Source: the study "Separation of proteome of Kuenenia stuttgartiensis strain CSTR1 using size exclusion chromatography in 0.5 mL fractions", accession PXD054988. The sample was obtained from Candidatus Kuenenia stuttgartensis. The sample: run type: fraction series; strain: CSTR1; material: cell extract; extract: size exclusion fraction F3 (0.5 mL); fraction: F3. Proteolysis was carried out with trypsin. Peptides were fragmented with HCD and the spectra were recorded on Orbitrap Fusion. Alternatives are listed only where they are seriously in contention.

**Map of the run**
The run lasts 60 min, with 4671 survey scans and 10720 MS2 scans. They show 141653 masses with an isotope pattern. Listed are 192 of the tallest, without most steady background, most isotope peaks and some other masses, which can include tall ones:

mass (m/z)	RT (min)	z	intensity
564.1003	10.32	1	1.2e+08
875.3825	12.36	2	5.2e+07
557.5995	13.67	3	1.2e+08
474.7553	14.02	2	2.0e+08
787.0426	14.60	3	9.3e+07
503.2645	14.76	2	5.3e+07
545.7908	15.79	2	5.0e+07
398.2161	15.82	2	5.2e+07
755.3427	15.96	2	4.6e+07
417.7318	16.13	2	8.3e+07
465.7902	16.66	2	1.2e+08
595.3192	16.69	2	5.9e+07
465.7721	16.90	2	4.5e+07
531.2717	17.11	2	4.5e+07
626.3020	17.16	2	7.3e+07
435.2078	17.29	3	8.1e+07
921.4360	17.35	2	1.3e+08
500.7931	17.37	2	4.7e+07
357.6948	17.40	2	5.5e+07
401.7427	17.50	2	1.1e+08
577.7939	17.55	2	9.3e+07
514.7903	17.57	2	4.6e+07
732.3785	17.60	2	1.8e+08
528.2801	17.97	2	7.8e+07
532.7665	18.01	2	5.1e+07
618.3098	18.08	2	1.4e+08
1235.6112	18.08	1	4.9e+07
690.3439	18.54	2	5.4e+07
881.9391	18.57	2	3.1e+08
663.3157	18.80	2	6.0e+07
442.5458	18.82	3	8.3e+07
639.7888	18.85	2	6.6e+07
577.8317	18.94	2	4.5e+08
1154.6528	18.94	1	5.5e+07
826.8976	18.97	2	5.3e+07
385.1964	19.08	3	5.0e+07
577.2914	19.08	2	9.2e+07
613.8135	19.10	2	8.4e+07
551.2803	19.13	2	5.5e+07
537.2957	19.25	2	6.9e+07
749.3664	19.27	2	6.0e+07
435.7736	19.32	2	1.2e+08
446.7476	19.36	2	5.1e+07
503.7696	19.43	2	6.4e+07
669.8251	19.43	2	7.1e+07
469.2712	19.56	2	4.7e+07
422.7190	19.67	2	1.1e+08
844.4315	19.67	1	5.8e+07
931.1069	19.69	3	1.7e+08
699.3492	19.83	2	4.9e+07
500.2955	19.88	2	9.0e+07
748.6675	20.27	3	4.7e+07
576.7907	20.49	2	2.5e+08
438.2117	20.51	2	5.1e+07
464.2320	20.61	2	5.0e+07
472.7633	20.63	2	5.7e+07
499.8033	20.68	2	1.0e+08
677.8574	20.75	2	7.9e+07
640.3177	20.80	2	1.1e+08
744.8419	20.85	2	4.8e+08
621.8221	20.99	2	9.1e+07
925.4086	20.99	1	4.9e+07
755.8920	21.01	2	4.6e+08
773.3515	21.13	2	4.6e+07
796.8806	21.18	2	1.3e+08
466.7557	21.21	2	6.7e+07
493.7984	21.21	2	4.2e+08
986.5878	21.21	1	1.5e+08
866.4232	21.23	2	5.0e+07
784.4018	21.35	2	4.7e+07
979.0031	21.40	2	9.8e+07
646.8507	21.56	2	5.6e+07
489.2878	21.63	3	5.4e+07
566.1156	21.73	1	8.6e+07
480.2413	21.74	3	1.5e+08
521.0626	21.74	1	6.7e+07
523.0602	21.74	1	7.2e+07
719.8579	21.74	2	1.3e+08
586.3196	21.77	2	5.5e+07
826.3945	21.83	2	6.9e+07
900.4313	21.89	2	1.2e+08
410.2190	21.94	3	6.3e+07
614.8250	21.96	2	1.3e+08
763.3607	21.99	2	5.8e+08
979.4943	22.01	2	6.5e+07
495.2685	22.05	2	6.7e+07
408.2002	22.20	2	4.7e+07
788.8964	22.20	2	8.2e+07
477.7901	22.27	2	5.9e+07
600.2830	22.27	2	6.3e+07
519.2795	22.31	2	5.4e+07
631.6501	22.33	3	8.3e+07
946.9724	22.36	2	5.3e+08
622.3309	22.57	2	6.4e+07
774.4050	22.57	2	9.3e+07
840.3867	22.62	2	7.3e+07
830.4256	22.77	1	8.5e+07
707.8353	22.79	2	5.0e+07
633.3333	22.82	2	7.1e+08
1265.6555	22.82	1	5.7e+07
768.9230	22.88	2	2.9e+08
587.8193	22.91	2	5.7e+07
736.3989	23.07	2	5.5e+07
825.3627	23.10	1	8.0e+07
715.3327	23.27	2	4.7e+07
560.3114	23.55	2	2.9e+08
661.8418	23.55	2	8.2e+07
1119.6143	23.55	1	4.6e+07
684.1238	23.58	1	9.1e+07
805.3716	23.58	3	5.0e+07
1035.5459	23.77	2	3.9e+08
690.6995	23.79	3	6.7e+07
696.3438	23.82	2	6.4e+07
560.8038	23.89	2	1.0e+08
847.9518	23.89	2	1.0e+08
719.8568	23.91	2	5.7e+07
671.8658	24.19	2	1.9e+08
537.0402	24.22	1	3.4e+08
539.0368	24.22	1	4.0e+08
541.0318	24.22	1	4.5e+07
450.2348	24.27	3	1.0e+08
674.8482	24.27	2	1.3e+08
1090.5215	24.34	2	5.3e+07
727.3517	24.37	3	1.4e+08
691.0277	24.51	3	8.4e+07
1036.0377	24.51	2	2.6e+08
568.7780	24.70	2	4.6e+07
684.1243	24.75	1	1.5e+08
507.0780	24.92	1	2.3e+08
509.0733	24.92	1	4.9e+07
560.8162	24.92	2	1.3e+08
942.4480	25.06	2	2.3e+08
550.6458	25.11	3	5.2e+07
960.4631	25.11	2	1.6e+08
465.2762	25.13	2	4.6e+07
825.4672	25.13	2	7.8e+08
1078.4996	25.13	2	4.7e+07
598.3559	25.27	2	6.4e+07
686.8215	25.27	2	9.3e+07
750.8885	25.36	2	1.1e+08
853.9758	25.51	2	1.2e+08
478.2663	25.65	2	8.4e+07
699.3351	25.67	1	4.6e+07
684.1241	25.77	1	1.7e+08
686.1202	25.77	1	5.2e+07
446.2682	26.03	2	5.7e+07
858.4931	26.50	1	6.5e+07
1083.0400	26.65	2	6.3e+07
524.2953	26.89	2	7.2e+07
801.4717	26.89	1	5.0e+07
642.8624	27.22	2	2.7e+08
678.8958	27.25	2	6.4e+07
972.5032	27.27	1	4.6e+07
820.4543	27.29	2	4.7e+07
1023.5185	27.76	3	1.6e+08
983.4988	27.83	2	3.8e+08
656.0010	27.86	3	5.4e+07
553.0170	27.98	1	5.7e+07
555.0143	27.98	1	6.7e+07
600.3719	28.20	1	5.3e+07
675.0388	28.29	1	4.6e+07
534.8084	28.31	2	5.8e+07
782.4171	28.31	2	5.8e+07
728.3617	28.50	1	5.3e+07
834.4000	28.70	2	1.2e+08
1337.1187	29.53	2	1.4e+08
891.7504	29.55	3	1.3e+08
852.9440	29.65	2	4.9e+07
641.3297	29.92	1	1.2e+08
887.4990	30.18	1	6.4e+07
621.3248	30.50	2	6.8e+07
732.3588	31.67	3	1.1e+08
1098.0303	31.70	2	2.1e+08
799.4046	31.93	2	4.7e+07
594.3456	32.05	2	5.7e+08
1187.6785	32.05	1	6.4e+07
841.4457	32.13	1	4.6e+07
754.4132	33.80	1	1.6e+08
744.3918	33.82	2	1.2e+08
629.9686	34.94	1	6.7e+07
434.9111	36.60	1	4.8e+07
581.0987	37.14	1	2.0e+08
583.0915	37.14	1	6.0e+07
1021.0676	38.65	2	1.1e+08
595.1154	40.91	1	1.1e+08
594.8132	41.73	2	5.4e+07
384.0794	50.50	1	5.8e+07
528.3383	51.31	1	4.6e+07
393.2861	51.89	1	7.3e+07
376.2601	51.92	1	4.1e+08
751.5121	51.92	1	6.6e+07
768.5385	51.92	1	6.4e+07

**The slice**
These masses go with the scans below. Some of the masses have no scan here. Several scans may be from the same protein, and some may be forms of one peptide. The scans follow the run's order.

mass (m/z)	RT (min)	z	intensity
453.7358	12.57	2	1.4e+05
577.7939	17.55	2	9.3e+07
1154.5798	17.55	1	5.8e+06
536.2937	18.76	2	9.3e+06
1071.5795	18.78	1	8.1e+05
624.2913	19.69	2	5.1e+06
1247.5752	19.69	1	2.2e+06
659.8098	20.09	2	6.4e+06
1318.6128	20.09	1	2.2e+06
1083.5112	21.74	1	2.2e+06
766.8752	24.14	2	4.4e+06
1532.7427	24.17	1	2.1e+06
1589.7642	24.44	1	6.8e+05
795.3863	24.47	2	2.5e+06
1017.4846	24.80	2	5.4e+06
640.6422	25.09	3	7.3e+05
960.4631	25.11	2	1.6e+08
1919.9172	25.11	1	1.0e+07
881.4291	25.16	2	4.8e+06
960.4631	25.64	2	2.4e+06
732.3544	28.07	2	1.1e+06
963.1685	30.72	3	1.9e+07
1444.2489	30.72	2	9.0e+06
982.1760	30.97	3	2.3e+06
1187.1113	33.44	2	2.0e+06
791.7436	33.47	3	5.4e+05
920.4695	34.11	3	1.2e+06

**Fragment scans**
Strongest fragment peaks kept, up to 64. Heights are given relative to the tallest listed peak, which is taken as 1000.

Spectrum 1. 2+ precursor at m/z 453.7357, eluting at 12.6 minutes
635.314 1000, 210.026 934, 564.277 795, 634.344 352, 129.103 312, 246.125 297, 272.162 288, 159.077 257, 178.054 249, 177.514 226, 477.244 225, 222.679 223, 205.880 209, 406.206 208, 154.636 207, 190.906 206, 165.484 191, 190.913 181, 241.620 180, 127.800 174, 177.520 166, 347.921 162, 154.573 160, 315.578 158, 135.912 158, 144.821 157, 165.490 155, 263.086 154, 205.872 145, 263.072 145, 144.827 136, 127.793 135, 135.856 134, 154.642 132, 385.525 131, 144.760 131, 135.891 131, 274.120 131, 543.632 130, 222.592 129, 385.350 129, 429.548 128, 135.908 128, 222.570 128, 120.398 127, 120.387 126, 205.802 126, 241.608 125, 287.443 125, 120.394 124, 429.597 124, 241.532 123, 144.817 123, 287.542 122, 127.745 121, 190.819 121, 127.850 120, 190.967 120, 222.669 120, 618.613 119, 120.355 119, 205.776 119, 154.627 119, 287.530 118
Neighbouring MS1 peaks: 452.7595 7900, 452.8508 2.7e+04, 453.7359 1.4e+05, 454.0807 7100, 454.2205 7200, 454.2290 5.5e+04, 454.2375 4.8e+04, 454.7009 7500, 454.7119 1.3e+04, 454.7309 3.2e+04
Peak identities: {"406.206": "y4+", "477.244": "y5+ +A", "564.277": "y6+ +S", "635.314": "y7+ +A", "159.077": "b2+ +TG", "272.162": "b3+ +L"}
Best candidate: TGLASAGSSR
Confidence: 99%

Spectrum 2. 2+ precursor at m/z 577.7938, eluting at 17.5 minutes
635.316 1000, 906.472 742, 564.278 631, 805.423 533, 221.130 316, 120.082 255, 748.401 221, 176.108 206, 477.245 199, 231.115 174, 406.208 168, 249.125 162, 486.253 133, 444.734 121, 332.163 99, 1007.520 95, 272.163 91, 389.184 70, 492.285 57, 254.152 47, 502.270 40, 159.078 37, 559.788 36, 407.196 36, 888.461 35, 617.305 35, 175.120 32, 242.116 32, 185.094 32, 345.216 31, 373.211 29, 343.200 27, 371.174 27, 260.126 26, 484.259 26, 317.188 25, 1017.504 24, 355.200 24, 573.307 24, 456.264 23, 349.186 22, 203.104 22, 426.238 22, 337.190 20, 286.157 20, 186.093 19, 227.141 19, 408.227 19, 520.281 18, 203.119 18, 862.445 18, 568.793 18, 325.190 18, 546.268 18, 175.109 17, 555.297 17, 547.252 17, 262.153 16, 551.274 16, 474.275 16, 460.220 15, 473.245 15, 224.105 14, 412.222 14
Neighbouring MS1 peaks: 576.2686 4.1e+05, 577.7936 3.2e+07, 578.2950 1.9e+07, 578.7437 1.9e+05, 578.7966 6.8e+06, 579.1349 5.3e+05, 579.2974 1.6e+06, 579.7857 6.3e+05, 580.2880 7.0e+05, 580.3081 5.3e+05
Compared with scan 1, the neutral mass is about 248.12 Da heavier. The peaks in common include that scan's y4+, y5+, y6+ and y7+. Shifted by that mass: that scan's b2+ to 407.196 (b4+ here), b3+ to 520.281 (b5+ here).
Peak identities: {"175.120": "y1+ +R", "262.153": "y2+ +S", "349.186": "y3+ +S", "406.208": "y4+ +G", "477.245": "y5+ +A", "564.278": "y6+ +S", "635.316": "y7+ +A", "748.401": "y8+ +L", "805.423": "y9+ +G", "906.472": "y10+ +T", "1007.520": "y11+ +T", "249.125": "b2+ +FT", "407.196": "b4+ +TG", "520.281": "b5+ +L", "460.220": "y5-NH3+", "546.268": "y6-H2O+", "547.252": "y6-NH3+", "617.305": "y7-H2O+", "888.461": "y10-H2O+", "444.734": "y10-H2O++", "231.115": "b2-H2O+", "332.163": "b3-H2O+", "389.184": "b4-H2O+", "502.270": "b5-H2O+", "573.307": "b6-H2O+", "221.130": "a2+", "492.285": "a5+", "568.793": "precursor-H2O++", "159.078": "int. TG", "175.109": "int. TT-CO", "185.094": "int. TT-H2O", "203.104": "int. TT", "242.116": "int. TTG-H2O", "254.152": "int. TGL-H2O", "260.126": "int. TTG", "272.163": "int. TGL", "343.200": "int. TGLA", "373.211": "int. TTGL", "120.082": "F immonium"}
Best candidate: FTTGLASAGSSR
Confidence: 99%

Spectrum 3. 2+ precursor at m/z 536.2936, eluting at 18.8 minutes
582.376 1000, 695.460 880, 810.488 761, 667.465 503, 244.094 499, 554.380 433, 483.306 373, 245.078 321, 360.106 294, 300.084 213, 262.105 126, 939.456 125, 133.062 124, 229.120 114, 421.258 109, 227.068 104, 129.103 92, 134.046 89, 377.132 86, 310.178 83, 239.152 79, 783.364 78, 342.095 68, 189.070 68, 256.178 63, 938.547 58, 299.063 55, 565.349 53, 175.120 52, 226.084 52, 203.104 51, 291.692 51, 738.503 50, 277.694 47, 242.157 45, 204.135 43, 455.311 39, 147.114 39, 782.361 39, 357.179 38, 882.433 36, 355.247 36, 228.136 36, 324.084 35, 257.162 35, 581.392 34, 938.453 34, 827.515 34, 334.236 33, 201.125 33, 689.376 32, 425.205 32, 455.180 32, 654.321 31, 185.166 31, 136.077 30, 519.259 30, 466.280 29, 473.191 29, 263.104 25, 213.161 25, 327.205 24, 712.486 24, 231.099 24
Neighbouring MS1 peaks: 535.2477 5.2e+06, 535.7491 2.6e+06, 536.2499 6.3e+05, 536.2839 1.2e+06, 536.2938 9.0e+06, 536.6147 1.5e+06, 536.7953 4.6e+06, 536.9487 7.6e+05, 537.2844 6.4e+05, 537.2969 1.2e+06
Peak identities: {"134.046": "y1+ +D", "262.105": "y2+ +Q", "377.132": "y3+ +D", "256.178": "b2+ +VR", "355.247": "b3+ +V", "483.306": "b4+ +Q", "242.157": "b4++", "582.376": "b5+ +V", "291.692": "b5++", "695.460": "b6+ +I", "810.488": "b7+ +D", "938.547": "b8+ +Q", "244.094": "y2-H2O+", "245.078": "y2-NH3+", "360.106": "y3-NH3+", "473.191": "y4-NH3+", "239.152": "b2-NH3+", "466.280": "b4-NH3+", "565.349": "b5-NH3+", "455.311": "a4+", "554.380": "a5+", "667.465": "a6+", "185.166": "int. VI-CO", "201.125": "int. ID-CO", "213.161": "int. VI", "228.136": "int. VQ", "229.120": "int. ID", "327.205": "int. VQV", "357.179": "int. IDQ"}
Best candidate: VRVQVIDQD
Confidence: 99%

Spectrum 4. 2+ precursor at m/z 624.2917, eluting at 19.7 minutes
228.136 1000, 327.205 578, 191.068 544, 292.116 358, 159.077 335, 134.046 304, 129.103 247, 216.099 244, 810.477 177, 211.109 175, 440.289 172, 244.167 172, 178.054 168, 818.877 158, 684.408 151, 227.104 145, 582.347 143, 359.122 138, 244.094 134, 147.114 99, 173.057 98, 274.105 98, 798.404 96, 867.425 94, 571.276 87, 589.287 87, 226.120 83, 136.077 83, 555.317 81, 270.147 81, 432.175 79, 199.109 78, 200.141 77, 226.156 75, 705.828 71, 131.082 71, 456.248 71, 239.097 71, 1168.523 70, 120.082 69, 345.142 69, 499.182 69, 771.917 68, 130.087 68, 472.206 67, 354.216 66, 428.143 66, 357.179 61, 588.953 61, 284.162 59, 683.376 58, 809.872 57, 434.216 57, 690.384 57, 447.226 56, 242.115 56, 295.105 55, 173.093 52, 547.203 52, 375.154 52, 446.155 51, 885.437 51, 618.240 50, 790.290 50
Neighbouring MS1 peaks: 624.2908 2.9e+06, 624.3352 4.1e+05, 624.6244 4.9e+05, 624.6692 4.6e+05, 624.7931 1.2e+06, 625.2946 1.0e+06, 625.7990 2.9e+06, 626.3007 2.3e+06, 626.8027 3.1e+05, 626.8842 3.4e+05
Peak identities: {"134.046": "y1+ +D", "191.068": "y2+ +G", "292.116": "y3+ +T", "228.136": "b2+ +VQ", "327.205": "b3+ +V", "440.289": "b4+ +I", "555.317": "b5+ +D", "683.376": "b6+ +Q", "798.404": "b7+ +D", "885.437": "b8+ +S", "173.057": "y2-H2O+", "274.105": "y3-H2O+", "345.142": "y4-H2O+", "432.175": "y5-H2O+", "547.203": "y6-H2O+", "790.290": "y8-H2O+", "211.109": "b2-NH3+", "867.425": "b8-H2O+", "200.141": "a2+", "131.082": "int. SA-CO", "159.077": "int. SA", "173.093": "int. AT", "216.099": "int. DQ-CO", "244.094": "int. DQ", "357.179": "int. IDQ", "359.122": "int. DQD", "375.154": "int. DSAT", "446.155": "int. DQDS", "456.248": "int. QVID", "472.206": "int. IDQD"}
Best candidate: VQVIDQDSATGD
Confidence: 99%

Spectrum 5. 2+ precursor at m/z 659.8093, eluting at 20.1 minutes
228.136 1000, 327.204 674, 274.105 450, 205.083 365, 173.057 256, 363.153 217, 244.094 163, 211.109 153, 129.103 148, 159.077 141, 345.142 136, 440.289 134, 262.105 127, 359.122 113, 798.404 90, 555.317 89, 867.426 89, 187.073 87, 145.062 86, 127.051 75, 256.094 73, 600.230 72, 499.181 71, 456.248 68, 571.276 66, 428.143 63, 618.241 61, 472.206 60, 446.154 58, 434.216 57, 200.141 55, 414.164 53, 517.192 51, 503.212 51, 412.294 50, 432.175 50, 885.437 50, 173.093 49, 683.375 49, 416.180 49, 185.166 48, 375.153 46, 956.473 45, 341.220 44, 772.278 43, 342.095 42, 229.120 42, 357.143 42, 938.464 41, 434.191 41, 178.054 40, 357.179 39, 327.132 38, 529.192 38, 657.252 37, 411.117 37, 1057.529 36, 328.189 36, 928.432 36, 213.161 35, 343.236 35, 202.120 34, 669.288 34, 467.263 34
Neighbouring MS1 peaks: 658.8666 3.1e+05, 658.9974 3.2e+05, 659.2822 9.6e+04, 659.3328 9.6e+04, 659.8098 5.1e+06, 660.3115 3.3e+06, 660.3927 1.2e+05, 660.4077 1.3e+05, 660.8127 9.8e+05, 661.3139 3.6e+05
Compared with scan 4, this peptide measures about 71.04 Da heavier. The peaks in common include that scan's b2+, b3+, b4+, b5+, b6+, b7+ and b8+. Shifted by that mass: scan 4's y1+ to 205.083 (y2+ here), y2+ to 262.105 (y3+ here), y3+ to 363.153 (y4+ here).
Peak identities: {"205.083": "y2+ +DA", "262.105": "y3+ +G", "363.153": "y4+ +T", "434.191": "y5+ +A", "228.136": "b2+ +VQ", "327.204": "b3+ +V", "440.289": "b4+ +I", "555.317": "b5+ +D", "683.375": "b6+ +Q", "798.404": "b7+ +D", "885.437": "b8+ +S", "956.473": "b9+ +A", "1057.529": "b10+ +T", "187.073": "y2-H2O+", "244.094": "y3-H2O+", "345.142": "y4-H2O+", "416.180": "y5-H2O+", "503.212": "y6-H2O+", "618.241": "y7-H2O+", "211.109": "b2-NH3+", "867.426": "b8-H2O+", "938.464": "b9-H2O+", "200.141": "a2+", "412.294": "a4+", "145.062": "int. GD-CO", "159.077": "int. SA", "173.057": "int. GD", "173.093": "int. AT", "185.166": "int. VI-CO", "213.161": "int. VI", "229.120": "int. ID", "256.094": "int. DSA-H2O", "274.105": "int. DSA", "328.189": "int. VID", "341.220": "int. QVI", "357.179": "int. IDQ", "359.122": "int. DQD", "375.153": "int. DSAT", "446.154": "int. DQDS", "456.248": "int. QVID", "472.206": "int. IDQD"}
Best candidate: VQVIDQDSATGDA
Confidence: 99%

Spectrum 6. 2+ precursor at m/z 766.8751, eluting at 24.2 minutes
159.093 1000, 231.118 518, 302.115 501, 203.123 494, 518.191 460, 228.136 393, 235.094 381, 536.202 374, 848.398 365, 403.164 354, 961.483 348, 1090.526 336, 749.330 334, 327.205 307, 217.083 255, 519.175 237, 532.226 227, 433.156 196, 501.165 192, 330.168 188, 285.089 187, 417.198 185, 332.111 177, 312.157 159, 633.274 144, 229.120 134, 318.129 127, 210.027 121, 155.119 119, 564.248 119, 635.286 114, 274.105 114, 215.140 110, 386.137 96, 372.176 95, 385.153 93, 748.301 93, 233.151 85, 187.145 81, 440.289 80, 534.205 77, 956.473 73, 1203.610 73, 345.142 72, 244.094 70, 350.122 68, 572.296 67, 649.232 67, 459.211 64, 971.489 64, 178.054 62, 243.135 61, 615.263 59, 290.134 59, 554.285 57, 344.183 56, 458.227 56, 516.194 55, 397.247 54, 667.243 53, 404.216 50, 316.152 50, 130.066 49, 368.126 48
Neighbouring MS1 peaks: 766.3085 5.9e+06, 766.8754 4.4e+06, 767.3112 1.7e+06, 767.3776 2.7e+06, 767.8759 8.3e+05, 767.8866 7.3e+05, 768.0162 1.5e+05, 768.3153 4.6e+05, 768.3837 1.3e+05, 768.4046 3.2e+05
Against scan 5, the neutral mass is about 214.13 Da heavier. Shared peaks include that scan's b2+, b3+, b4+ and b9+.
Peak identities: {"233.151": "y2+ +LT", "228.136": "b2+ +VQ", "327.205": "b3+ +V", "440.289": "b4+ +I", "956.473": "b9+", "215.140": "y2-H2O+", "458.227": "y5-H2O+"}
Best candidate: VQVIDQDSATGDALT
Confidence: 85%

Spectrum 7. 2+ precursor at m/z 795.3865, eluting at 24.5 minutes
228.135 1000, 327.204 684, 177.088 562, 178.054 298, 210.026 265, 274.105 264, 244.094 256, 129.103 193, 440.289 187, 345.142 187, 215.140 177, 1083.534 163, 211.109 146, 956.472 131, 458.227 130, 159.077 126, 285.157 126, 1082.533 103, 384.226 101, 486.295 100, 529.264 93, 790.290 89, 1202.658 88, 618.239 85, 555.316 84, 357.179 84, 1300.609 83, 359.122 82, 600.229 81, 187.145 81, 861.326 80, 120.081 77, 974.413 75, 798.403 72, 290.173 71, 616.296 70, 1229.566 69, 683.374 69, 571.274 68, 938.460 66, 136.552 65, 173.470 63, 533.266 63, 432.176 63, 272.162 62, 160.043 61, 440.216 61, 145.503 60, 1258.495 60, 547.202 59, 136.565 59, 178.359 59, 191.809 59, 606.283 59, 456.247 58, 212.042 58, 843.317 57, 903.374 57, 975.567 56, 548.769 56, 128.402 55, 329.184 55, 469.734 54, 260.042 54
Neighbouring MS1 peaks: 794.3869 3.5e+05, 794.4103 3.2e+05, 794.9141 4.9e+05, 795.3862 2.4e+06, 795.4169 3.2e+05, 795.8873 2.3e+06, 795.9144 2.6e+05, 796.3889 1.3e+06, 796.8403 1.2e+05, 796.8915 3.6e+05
Relative to scan 6, the neutral mass is about 57.02 Da heavier. The peaks in common include that scan's b2+, b3+, b4+ and b9+. Moved by the same mass: scan 6's y2+ to 290.173 (y3+ here).
Peak identities: {"177.088": "y2+ +TG", "290.173": "y3+ +L", "228.135": "b2+ +VQ", "327.204": "b3+ +V", "440.289": "b4+ +I", "555.316": "b5+ +D", "683.374": "b6+ +Q", "798.403": "b7+ +D", "956.472": "b9+ +SA", "1229.566": "b12+ +TGD", "1300.609": "b13+ +A", "159.077": "y2-H2O+", "272.162": "y3-H2O+", "458.227": "y5-H2O+", "616.296": "y7-H2O+", "211.109": "b2-NH3+", "938.460": "b9-H2O+", "187.145": "int. LT-CO", "215.140": "int. LT", "244.094": "int. DQ", "274.105": "int. DSA", "345.142": "int. ATGD", "357.179": "int. IDQ", "359.122": "int. DQD", "456.247": "int. QVID"}
Best candidate: VQVIDQDSATGDALTG
Confidence: 99%

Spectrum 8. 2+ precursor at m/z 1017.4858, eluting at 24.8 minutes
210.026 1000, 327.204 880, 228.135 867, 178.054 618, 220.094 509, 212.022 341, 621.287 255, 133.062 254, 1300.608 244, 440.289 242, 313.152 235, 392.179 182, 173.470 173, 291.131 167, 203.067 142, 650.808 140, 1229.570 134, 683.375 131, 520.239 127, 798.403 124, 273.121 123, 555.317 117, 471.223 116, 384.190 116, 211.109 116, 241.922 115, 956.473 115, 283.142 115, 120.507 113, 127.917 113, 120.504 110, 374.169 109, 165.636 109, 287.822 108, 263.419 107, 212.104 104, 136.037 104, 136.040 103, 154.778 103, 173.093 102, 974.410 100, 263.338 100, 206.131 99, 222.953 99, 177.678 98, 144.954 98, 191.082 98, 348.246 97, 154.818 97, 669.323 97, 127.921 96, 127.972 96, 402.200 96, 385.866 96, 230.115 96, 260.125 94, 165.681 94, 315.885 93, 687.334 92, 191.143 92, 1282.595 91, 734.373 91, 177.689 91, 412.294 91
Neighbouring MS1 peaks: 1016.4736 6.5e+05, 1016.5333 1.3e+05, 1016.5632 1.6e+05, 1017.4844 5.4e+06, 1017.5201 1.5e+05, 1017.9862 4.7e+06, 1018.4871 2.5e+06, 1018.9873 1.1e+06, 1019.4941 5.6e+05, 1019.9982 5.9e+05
Compared with scan 7, the neutral mass is about 444.20 Da heavier. Shared peaks include scan 7's b3+, b4+, b5+, b6+, b7+, b9+, b12+ and b13+. Moved by the same mass: that scan's y2+ to 621.287 (y7+ here), y3+ to 734.373 (y8+ here).
Peak identities: {"133.062": "y1+ +N", "220.094": "y2+ +S", "291.131": "y3+ +A", "392.179": "y4+ +T", "520.239": "y6+ +GA", "621.287": "y7+ +T", "734.373": "y8+ +L", "228.135": "b2+ +VQ", "327.204": "b3+ +V", "440.289": "b4+ +I", "555.317": "b5+ +D", "683.375": "b6+ +Q", "798.403": "b7+ +D", "956.473": "b9+ +SA", "1229.570": "b12+ +TGD", "1300.608": "b13+ +A", "203.067": "y2-NH3+", "273.121": "y3-H2O+", "374.169": "y4-H2O+", "211.109": "b2-NH3+", "1282.595": "b13-H2O+", "412.294": "a4+", "173.093": "int. AT", "212.104": "int. ATG-H2O", "230.115": "int. ATG", "260.125": "int. SAT"}
Best candidate: VQVIDQDSATGDALTGATASN
Confidence: 99%

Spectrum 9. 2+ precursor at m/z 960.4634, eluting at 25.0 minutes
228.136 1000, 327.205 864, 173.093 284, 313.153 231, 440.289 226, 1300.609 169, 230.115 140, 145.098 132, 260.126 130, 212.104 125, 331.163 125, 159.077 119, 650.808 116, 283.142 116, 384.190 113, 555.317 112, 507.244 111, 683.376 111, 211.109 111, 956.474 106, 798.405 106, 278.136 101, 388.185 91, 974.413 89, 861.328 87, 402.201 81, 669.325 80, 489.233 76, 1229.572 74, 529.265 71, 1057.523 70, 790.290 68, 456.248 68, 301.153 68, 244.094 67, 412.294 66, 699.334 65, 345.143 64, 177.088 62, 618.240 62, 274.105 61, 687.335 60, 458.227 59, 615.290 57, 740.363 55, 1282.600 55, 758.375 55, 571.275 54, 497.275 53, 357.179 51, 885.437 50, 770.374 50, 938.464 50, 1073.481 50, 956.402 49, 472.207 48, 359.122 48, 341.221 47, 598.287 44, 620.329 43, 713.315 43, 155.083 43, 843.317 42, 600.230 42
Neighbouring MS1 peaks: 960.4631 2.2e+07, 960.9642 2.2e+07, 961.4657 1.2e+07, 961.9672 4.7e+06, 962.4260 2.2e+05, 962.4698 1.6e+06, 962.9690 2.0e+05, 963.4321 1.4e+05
Relative to scan 8, this peptide measures about 114.04 Da lighter. Shared peaks include that scan's b3+, b4+, b5+, b6+, b7+, b9+, b12+ and b13+. Shifted by that mass: that scan's y3+ to 177.088 (y2+ here), y4+ to 278.136 (y3+ here), y7+ to 507.244 (y6+ here), y8+ to 620.329 (y7+ here).
Peak identities: {"177.088": "y2+ +AS", "278.136": "y3+ +T", "507.244": "y6+ +TGA", "620.329": "y7+ +L", "228.136": "b2+ +VQ", "327.205": "b3+ +V", "440.289": "b4+ +I", "555.317": "b5+ +D", "683.376": "b6+ +Q", "798.405": "b7+ +D", "885.437": "b8+ +S", "956.474": "b9+ +A", "1057.523": "b10+ +T", "1229.572": "b12+ +GD", "1300.609": "b13+ +A", "159.077": "y2-H2O+", "260.126": "y3-H2O+", "331.163": "y4-H2O+", "388.185": "y5-H2O+", "489.233": "y6-H2O+", "211.109": "b2-NH3+", "938.464": "b9-H2O+", "1282.600": "b13-H2O+", "412.294": "a4+", "145.098": "int. AT-CO", "155.083": "int. AT-H2O", "173.093": "int. AT", "212.104": "int. ATG-H2O", "230.115": "int. ATG", "244.094": "int. DQ", "274.105": "int. DSA", "301.153": "int. GATA", "341.221": "int. QVI", "345.143": "int. ATGD", "357.179": "int. IDQ", "359.122": "int. DQD", "456.248": "int. QVID", "472.207": "int. IDQD"}
Best candidate: VQVIDQDSATGDALTGATAS
Confidence: 99%

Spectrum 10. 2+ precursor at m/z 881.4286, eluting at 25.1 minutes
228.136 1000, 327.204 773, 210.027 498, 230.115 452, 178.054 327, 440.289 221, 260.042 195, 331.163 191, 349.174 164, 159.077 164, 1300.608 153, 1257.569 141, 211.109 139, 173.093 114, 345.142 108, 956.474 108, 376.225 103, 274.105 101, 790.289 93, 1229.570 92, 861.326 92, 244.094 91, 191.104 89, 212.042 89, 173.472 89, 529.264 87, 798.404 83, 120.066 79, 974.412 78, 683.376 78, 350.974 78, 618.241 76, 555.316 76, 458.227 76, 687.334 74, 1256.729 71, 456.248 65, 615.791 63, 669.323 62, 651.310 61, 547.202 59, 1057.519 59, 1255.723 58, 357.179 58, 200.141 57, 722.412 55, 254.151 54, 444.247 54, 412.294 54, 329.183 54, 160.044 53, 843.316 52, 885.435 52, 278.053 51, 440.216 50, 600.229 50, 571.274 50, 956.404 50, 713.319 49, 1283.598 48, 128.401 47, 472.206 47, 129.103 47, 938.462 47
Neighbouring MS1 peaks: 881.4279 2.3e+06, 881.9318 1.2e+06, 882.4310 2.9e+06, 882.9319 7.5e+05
Compared with scan 9, this peptide measures about 158.07 Da lighter. Recurring here: that scan's b5+, b6+, b7+, b8+, b9+, b10+, b12+ and b13+. Shifted by that mass: scan 9's y3+ to 120.066 (y1+ here), y6+ to 349.174 (y4+ here).
Peak identities: {"120.066": "y1+ +T", "191.104": "y2+ +A", "349.174": "y4+ +TG", "228.136": "b2+ +VQ", "327.204": "b3+ +V", "440.289": "b4+ +I", "555.316": "b5+ +D", "683.376": "b6+ +Q", "798.404": "b7+ +D", "885.435": "b8+ +S", "956.474": "b9+ +A", "1057.519": "b10+ +T", "1229.570": "b12+ +GD", "1300.608": "b13+ +A", "173.093": "y2-H2O+", "230.115": "y3-H2O+", "331.163": "y4-H2O+", "444.247": "y5-H2O+", "687.334": "y8-H2O+", "211.109": "b2-NH3+", "938.462": "b9-H2O+", "200.141": "a2+", "412.294": "a4+", "159.077": "int. SA", "244.094": "int. DQ", "274.105": "int. DSA", "345.142": "int. ATGD", "357.179": "int. IDQ", "456.248": "int. QVID", "472.206": "int. IDQD"}
Best candidate: VQVIDQDSATGDALTGAT
Confidence: 99%

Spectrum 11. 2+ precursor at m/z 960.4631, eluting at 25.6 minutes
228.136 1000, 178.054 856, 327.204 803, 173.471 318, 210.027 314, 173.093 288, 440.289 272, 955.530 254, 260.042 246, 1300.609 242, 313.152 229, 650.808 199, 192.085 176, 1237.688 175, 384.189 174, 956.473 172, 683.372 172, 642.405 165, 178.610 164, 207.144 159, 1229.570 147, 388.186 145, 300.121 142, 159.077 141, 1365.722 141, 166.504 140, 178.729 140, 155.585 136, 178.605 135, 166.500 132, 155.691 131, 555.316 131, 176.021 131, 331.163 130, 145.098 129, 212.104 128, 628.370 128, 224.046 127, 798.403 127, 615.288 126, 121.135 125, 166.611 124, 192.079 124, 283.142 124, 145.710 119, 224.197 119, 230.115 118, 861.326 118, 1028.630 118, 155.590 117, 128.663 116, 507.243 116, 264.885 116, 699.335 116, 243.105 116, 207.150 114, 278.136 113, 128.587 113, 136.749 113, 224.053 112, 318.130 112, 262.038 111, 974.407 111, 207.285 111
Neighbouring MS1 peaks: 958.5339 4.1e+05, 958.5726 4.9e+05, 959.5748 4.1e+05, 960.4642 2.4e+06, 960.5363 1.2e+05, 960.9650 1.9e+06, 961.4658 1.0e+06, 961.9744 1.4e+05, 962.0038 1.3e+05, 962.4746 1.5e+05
The same precursor as scan 9. Recurring here: that scan's b5+, b6+, b7+, b9+, b12+, b13+, y3+ and y6+.
Peak identities: {"278.136": "y3+ +TAS", "507.243": "y6+ +TGA", "228.136": "b2+ +VQ", "327.204": "b3+ +V", "440.289": "b4+ +I", "555.316": "b5+ +D", "683.372": "b6+ +Q", "798.403": "b7+ +D", "956.473": "b9+ +SA", "1229.570": "b12+ +TGD", "1300.609": "b13+ +A", "159.077": "y2-H2O+", "331.163": "y4-H2O+", "388.186": "y5-H2O+", "212.104": "int. ATG-H2O", "230.115": "int. ATG"}
Best candidate: VQVIDQDSATGDALTGATAS
Confidence: 99%

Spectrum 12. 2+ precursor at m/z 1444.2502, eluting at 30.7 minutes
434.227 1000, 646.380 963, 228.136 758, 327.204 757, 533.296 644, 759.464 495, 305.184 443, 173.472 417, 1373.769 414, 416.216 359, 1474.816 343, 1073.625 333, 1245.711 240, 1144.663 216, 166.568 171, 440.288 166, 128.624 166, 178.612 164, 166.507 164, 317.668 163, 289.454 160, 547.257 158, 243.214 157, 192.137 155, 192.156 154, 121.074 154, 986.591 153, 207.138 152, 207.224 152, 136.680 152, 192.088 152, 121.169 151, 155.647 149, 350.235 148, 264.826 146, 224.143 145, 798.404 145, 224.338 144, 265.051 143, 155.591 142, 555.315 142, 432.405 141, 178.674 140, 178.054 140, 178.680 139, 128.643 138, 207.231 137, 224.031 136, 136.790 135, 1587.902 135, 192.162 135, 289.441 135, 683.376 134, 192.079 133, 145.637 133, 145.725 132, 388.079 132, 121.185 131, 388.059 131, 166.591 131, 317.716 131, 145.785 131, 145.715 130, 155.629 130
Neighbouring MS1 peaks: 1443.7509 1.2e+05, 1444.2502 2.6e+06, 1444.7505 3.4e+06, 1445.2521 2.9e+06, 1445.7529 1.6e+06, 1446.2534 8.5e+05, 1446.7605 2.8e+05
Compared with scan 8, this peptide measures about 853.53 Da heavier. The peaks in common include that scan's b2+, b3+, b4+, b5+, b6+ and b7+. Shifted by that mass: that scan's y1+ to 986.591 (y9+ here), y2+ to 1073.625 (y10+ here), y3+ to 1144.663 (y11+ here), y4+ to 1245.711 (y12+ here), y6+ to 1373.769 (y14+ here).
Peak identities: {"305.184": "y3+ +TGK", "434.227": "y4+ +E", "533.296": "y5+ +V", "646.380": "y6+ +L", "759.464": "y7+ +I", "986.591": "y9+ +NI", "1073.625": "y10+ +S", "1144.663": "y11+ +A", "1245.711": "y12+ +T", "1373.769": "y14+ +GA", "1474.816": "y15+ +T", "1587.902": "y16+ +L", "228.136": "b2+ +VQ", "327.204": "b3+ +V", "440.288": "b4+ +I", "555.315": "b5+ +D", "683.376": "b6+ +Q", "798.404": "b7+ +D", "416.216": "y4-H2O+"}
Best candidate: VQVIDQDSATGDALTGATASNIILVETGK
Confidence: 99%

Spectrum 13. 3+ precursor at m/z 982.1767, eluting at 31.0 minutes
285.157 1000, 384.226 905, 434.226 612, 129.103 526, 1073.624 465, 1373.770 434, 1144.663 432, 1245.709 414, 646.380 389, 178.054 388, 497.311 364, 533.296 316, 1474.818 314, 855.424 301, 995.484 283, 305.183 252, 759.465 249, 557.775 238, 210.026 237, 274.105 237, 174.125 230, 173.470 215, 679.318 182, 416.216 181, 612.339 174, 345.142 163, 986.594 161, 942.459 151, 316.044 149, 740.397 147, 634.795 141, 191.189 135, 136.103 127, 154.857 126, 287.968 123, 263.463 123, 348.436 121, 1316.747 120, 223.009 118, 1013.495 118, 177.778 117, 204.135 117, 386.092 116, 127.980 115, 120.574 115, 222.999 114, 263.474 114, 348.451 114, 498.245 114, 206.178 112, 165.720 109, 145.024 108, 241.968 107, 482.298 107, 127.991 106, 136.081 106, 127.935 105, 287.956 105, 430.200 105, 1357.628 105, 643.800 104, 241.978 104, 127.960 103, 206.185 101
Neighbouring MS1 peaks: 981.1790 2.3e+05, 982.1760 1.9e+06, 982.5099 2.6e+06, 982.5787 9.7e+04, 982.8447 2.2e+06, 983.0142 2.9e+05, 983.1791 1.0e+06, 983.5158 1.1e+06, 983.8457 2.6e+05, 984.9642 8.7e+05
Relative to scan 12, this peptide measures about 57.02 Da heavier. Recurring here: scan 12's y6+, y7+, y9+, y10+, y11+, y12+, y14+ and y15+. Moved by the same mass: scan 12's b2+ to 285.157, b3+ to 384.226, b4+ to 497.311, b5+ to 612.339, b6+ to 740.397.
Peak identities: {"204.135": "y2+ +GK", "305.183": "y3+ +T", "434.226": "y4+ +E", "533.296": "y5+ +V", "646.380": "y6+ +L", "759.465": "y7+ +I", "986.594": "y9+ +NI", "1073.624": "y10+ +S", "1144.663": "y11+ +A", "1245.709": "y12+ +T", "1316.747": "y13+ +A", "1373.770": "y14+ +G", "1474.818": "y15+ +T", "285.157": "b2+ +(+57.02)-VQ", "384.226": "b3+ +V", "497.311": "b4+ +I", "612.339": "b5+ +D", "740.397": "b6+ +Q", "855.424": "b7+ +D", "942.459": "b8+ +S", "1013.495": "b9+ +A", "1357.628": "b13+", "416.216": "y4-H2O+", "995.484": "b9-H2O+", "129.103": "a1+", "274.105": "int. DSA", "345.142": "int. ATGD"}
Best candidate: (+57.02)-VQVIDQDSATGDALTGATASNIILVETGK
Confidence: 70%

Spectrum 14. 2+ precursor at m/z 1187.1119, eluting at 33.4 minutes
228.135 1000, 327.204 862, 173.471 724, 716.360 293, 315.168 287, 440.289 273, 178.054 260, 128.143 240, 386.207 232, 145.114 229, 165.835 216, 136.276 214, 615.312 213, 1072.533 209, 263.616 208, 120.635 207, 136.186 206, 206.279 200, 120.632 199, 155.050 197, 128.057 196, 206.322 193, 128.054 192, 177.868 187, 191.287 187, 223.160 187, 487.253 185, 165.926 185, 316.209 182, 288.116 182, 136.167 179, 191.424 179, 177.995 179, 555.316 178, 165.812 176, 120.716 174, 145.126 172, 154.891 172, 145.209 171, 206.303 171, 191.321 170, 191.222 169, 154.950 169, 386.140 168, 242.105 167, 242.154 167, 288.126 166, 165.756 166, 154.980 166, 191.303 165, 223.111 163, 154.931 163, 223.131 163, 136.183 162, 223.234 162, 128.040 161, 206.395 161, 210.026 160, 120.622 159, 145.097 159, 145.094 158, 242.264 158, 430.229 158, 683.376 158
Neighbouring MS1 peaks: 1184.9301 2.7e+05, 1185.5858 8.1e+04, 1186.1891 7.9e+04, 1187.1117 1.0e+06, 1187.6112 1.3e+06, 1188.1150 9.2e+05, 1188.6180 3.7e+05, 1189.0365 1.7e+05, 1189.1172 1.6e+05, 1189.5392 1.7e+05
Peak identities: {"228.135": "b2+ +VQ", "327.204": "b3+ +V", "440.289": "b4+ +I", "555.316": "b5+ +D", "683.376": "b6+ +Q"}
Best candidate: VQVIDQDSATGDALTGATASNIIL
Confidence: 45%

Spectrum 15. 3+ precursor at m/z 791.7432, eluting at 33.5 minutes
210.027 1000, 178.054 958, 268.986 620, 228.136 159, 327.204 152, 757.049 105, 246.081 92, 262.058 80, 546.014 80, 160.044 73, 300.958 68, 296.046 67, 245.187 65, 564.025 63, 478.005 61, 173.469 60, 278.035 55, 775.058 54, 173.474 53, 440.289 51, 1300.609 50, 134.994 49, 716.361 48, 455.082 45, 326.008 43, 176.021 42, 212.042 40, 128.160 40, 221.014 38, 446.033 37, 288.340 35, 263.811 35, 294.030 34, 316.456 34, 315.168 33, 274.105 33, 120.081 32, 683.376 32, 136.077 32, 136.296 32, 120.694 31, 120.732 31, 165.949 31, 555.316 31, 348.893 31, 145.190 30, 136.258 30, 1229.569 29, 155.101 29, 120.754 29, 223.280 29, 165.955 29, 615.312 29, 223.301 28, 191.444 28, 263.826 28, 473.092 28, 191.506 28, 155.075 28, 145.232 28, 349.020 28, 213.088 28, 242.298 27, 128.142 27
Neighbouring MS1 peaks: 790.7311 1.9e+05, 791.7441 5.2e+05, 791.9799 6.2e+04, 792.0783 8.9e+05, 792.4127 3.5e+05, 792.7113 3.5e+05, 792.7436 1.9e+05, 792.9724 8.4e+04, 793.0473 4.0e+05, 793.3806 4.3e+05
Relative to scan 8, the neutral mass is about 339.25 Da heavier. Recurring here: scan 8's b2+, b3+, b4+, b5+, b6+, b12+ and b13+.
Peak identities: {"245.187": "y2+ +IL", "228.136": "b2+ +VQ", "327.204": "b3+ +V", "440.289": "b4+ +I", "555.316": "b5+ +D", "683.376": "b6+ +Q", "1229.569": "b12+", "1300.609": "b13+ +A"}
Best candidate: VQVIDQDSATGDALTGATASNIIL
Confidence: 90%

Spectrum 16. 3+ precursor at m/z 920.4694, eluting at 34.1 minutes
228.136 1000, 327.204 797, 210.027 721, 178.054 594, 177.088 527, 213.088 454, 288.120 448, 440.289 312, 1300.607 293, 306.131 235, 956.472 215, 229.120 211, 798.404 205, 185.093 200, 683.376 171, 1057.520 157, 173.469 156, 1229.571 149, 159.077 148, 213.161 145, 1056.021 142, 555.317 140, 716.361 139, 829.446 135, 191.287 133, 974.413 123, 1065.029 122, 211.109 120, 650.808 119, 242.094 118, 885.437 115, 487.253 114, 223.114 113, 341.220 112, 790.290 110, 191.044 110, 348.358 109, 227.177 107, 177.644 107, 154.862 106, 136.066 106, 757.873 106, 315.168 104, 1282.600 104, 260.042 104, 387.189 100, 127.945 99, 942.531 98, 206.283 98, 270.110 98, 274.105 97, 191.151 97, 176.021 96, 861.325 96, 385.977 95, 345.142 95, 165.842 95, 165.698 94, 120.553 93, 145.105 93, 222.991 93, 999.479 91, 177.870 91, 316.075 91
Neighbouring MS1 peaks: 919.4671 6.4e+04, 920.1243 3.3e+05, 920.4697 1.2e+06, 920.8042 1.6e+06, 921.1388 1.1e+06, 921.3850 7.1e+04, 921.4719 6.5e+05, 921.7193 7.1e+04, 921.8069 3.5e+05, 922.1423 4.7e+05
Against scan 12, the neutral mass is about 128.10 Da lighter. Recurring here: that scan's b2+, b3+, b4+, b5+, b6+ and b7+. Shifted by that mass: scan 12's y3+ to 177.088 (y2+ here), y4+ to 306.131 (y3+ here).
Peak identities: {"177.088": "y2+ +TG", "306.131": "y3+ +E", "228.136": "b2+ +VQ", "327.204": "b3+ +V", "440.289": "b4+ +I", "555.317": "b5+ +D", "683.376": "b6+ +Q", "798.404": "b7+ +D", "885.437": "b8+ +S", "956.472": "b9+ +A", "1057.520": "b10+ +T", "1229.571": "b12+ +GD", "1300.607": "b13+ +A", "159.077": "y2-H2O+", "288.120": "y3-H2O+", "387.189": "y4-H2O+", "211.109": "b2-NH3+", "1282.600": "b13-H2O+", "213.161": "int. VI", "227.177": "int. II", "229.120": "int. ID", "274.105": "int. DSA", "315.168": "int. SNI", "341.220": "int. QVI", "345.142": "int. ATGD"}
Best candidate: VQVIDQDSATGDALTGATASNIILVETG
Confidence: 90%

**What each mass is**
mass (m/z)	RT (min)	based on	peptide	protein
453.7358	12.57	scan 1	TGLASAGSSR	S-layer protein (A0A6G7GLF5)
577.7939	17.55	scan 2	FTTGLASAGSSR	S-layer protein (A0A6G7GLF5)
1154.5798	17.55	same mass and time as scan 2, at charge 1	FTTGLASAGSSR	S-layer protein (A0A6G7GLF5)
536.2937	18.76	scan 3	VRVQVIDQD	S-layer protein (A0A6G7GLF5)
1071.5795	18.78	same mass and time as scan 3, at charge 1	VRVQVIDQD	S-layer protein (A0A6G7GLF5)
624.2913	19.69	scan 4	VQVIDQDSATGD	S-layer protein (A0A6G7GLF5)
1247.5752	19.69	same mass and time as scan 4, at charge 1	VQVIDQDSATGD	S-layer protein (A0A6G7GLF5)
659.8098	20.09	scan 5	VQVIDQDSATGDA	S-layer protein (A0A6G7GLF5)
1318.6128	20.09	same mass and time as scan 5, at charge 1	VQVIDQDSATGDA	S-layer protein (A0A6G7GLF5)
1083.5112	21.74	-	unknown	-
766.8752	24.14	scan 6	VQVIDQDSATGDALT	S-layer protein (A0A6G7GLF5)
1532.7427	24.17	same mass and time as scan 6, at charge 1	VQVIDQDSATGDALT	S-layer protein (A0A6G7GLF5)
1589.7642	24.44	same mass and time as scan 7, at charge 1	VQVIDQDSATGDALTG	S-layer protein (A0A6G7GLF5)
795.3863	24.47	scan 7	VQVIDQDSATGDALTG	S-layer protein (A0A6G7GLF5)
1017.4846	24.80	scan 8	VQVIDQDSATGDALTGATASN	S-layer protein (A0A6G7GLF5)
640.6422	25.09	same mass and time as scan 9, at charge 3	VQVIDQDSATGDALTGATAS	S-layer protein (A0A6G7GLF5)
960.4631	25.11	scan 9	VQVIDQDSATGDALTGATAS	S-layer protein (A0A6G7GLF5)
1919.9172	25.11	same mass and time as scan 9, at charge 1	VQVIDQDSATGDALTGATAS	S-layer protein (A0A6G7GLF5)
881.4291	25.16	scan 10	VQVIDQDSATGDALTGAT	S-layer protein (A0A6G7GLF5)
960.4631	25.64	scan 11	VQVIDQDSATGDALTGATAS	S-layer protein (A0A6G7GLF5)
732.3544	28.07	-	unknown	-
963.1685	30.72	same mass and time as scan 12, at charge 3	VQVIDQDSATGDALTGATASNIILVETGK	S-layer protein (A0A6G7GLF5)
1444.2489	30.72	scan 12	VQVIDQDSATGDALTGATASNIILVETGK	S-layer protein (A0A6G7GLF5)
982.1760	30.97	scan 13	(+57.02)-VQVIDQDSATGDALTGATASNIILVETGK (uncertain)	S-layer protein (A0A6G7GLF5), if the peptide is right
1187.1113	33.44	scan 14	VQVIDQDSATGDALTGATASNIIL (only a guess)	S-layer protein (A0A6G7GLF5), if the peptide is right
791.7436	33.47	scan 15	VQVIDQDSATGDALTGATASNIIL	S-layer protein (A0A6G7GLF5)
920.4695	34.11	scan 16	VQVIDQDSATGDALTGATASNIILVETG	S-layer protein (A0A6G7GLF5)

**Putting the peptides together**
- Scans 1, 2, 3, 4, 5, 6, 7, 8, 9, 10, 11, 12, 15 and 16: 13 peptides of S-layer protein (KsCSTR_09970, A0A6G7GLF5, Kuenenia stuttgartiensis). These scans cover residues 242-284 of its 1563 residues. Scans 13 and 14 may belong here too.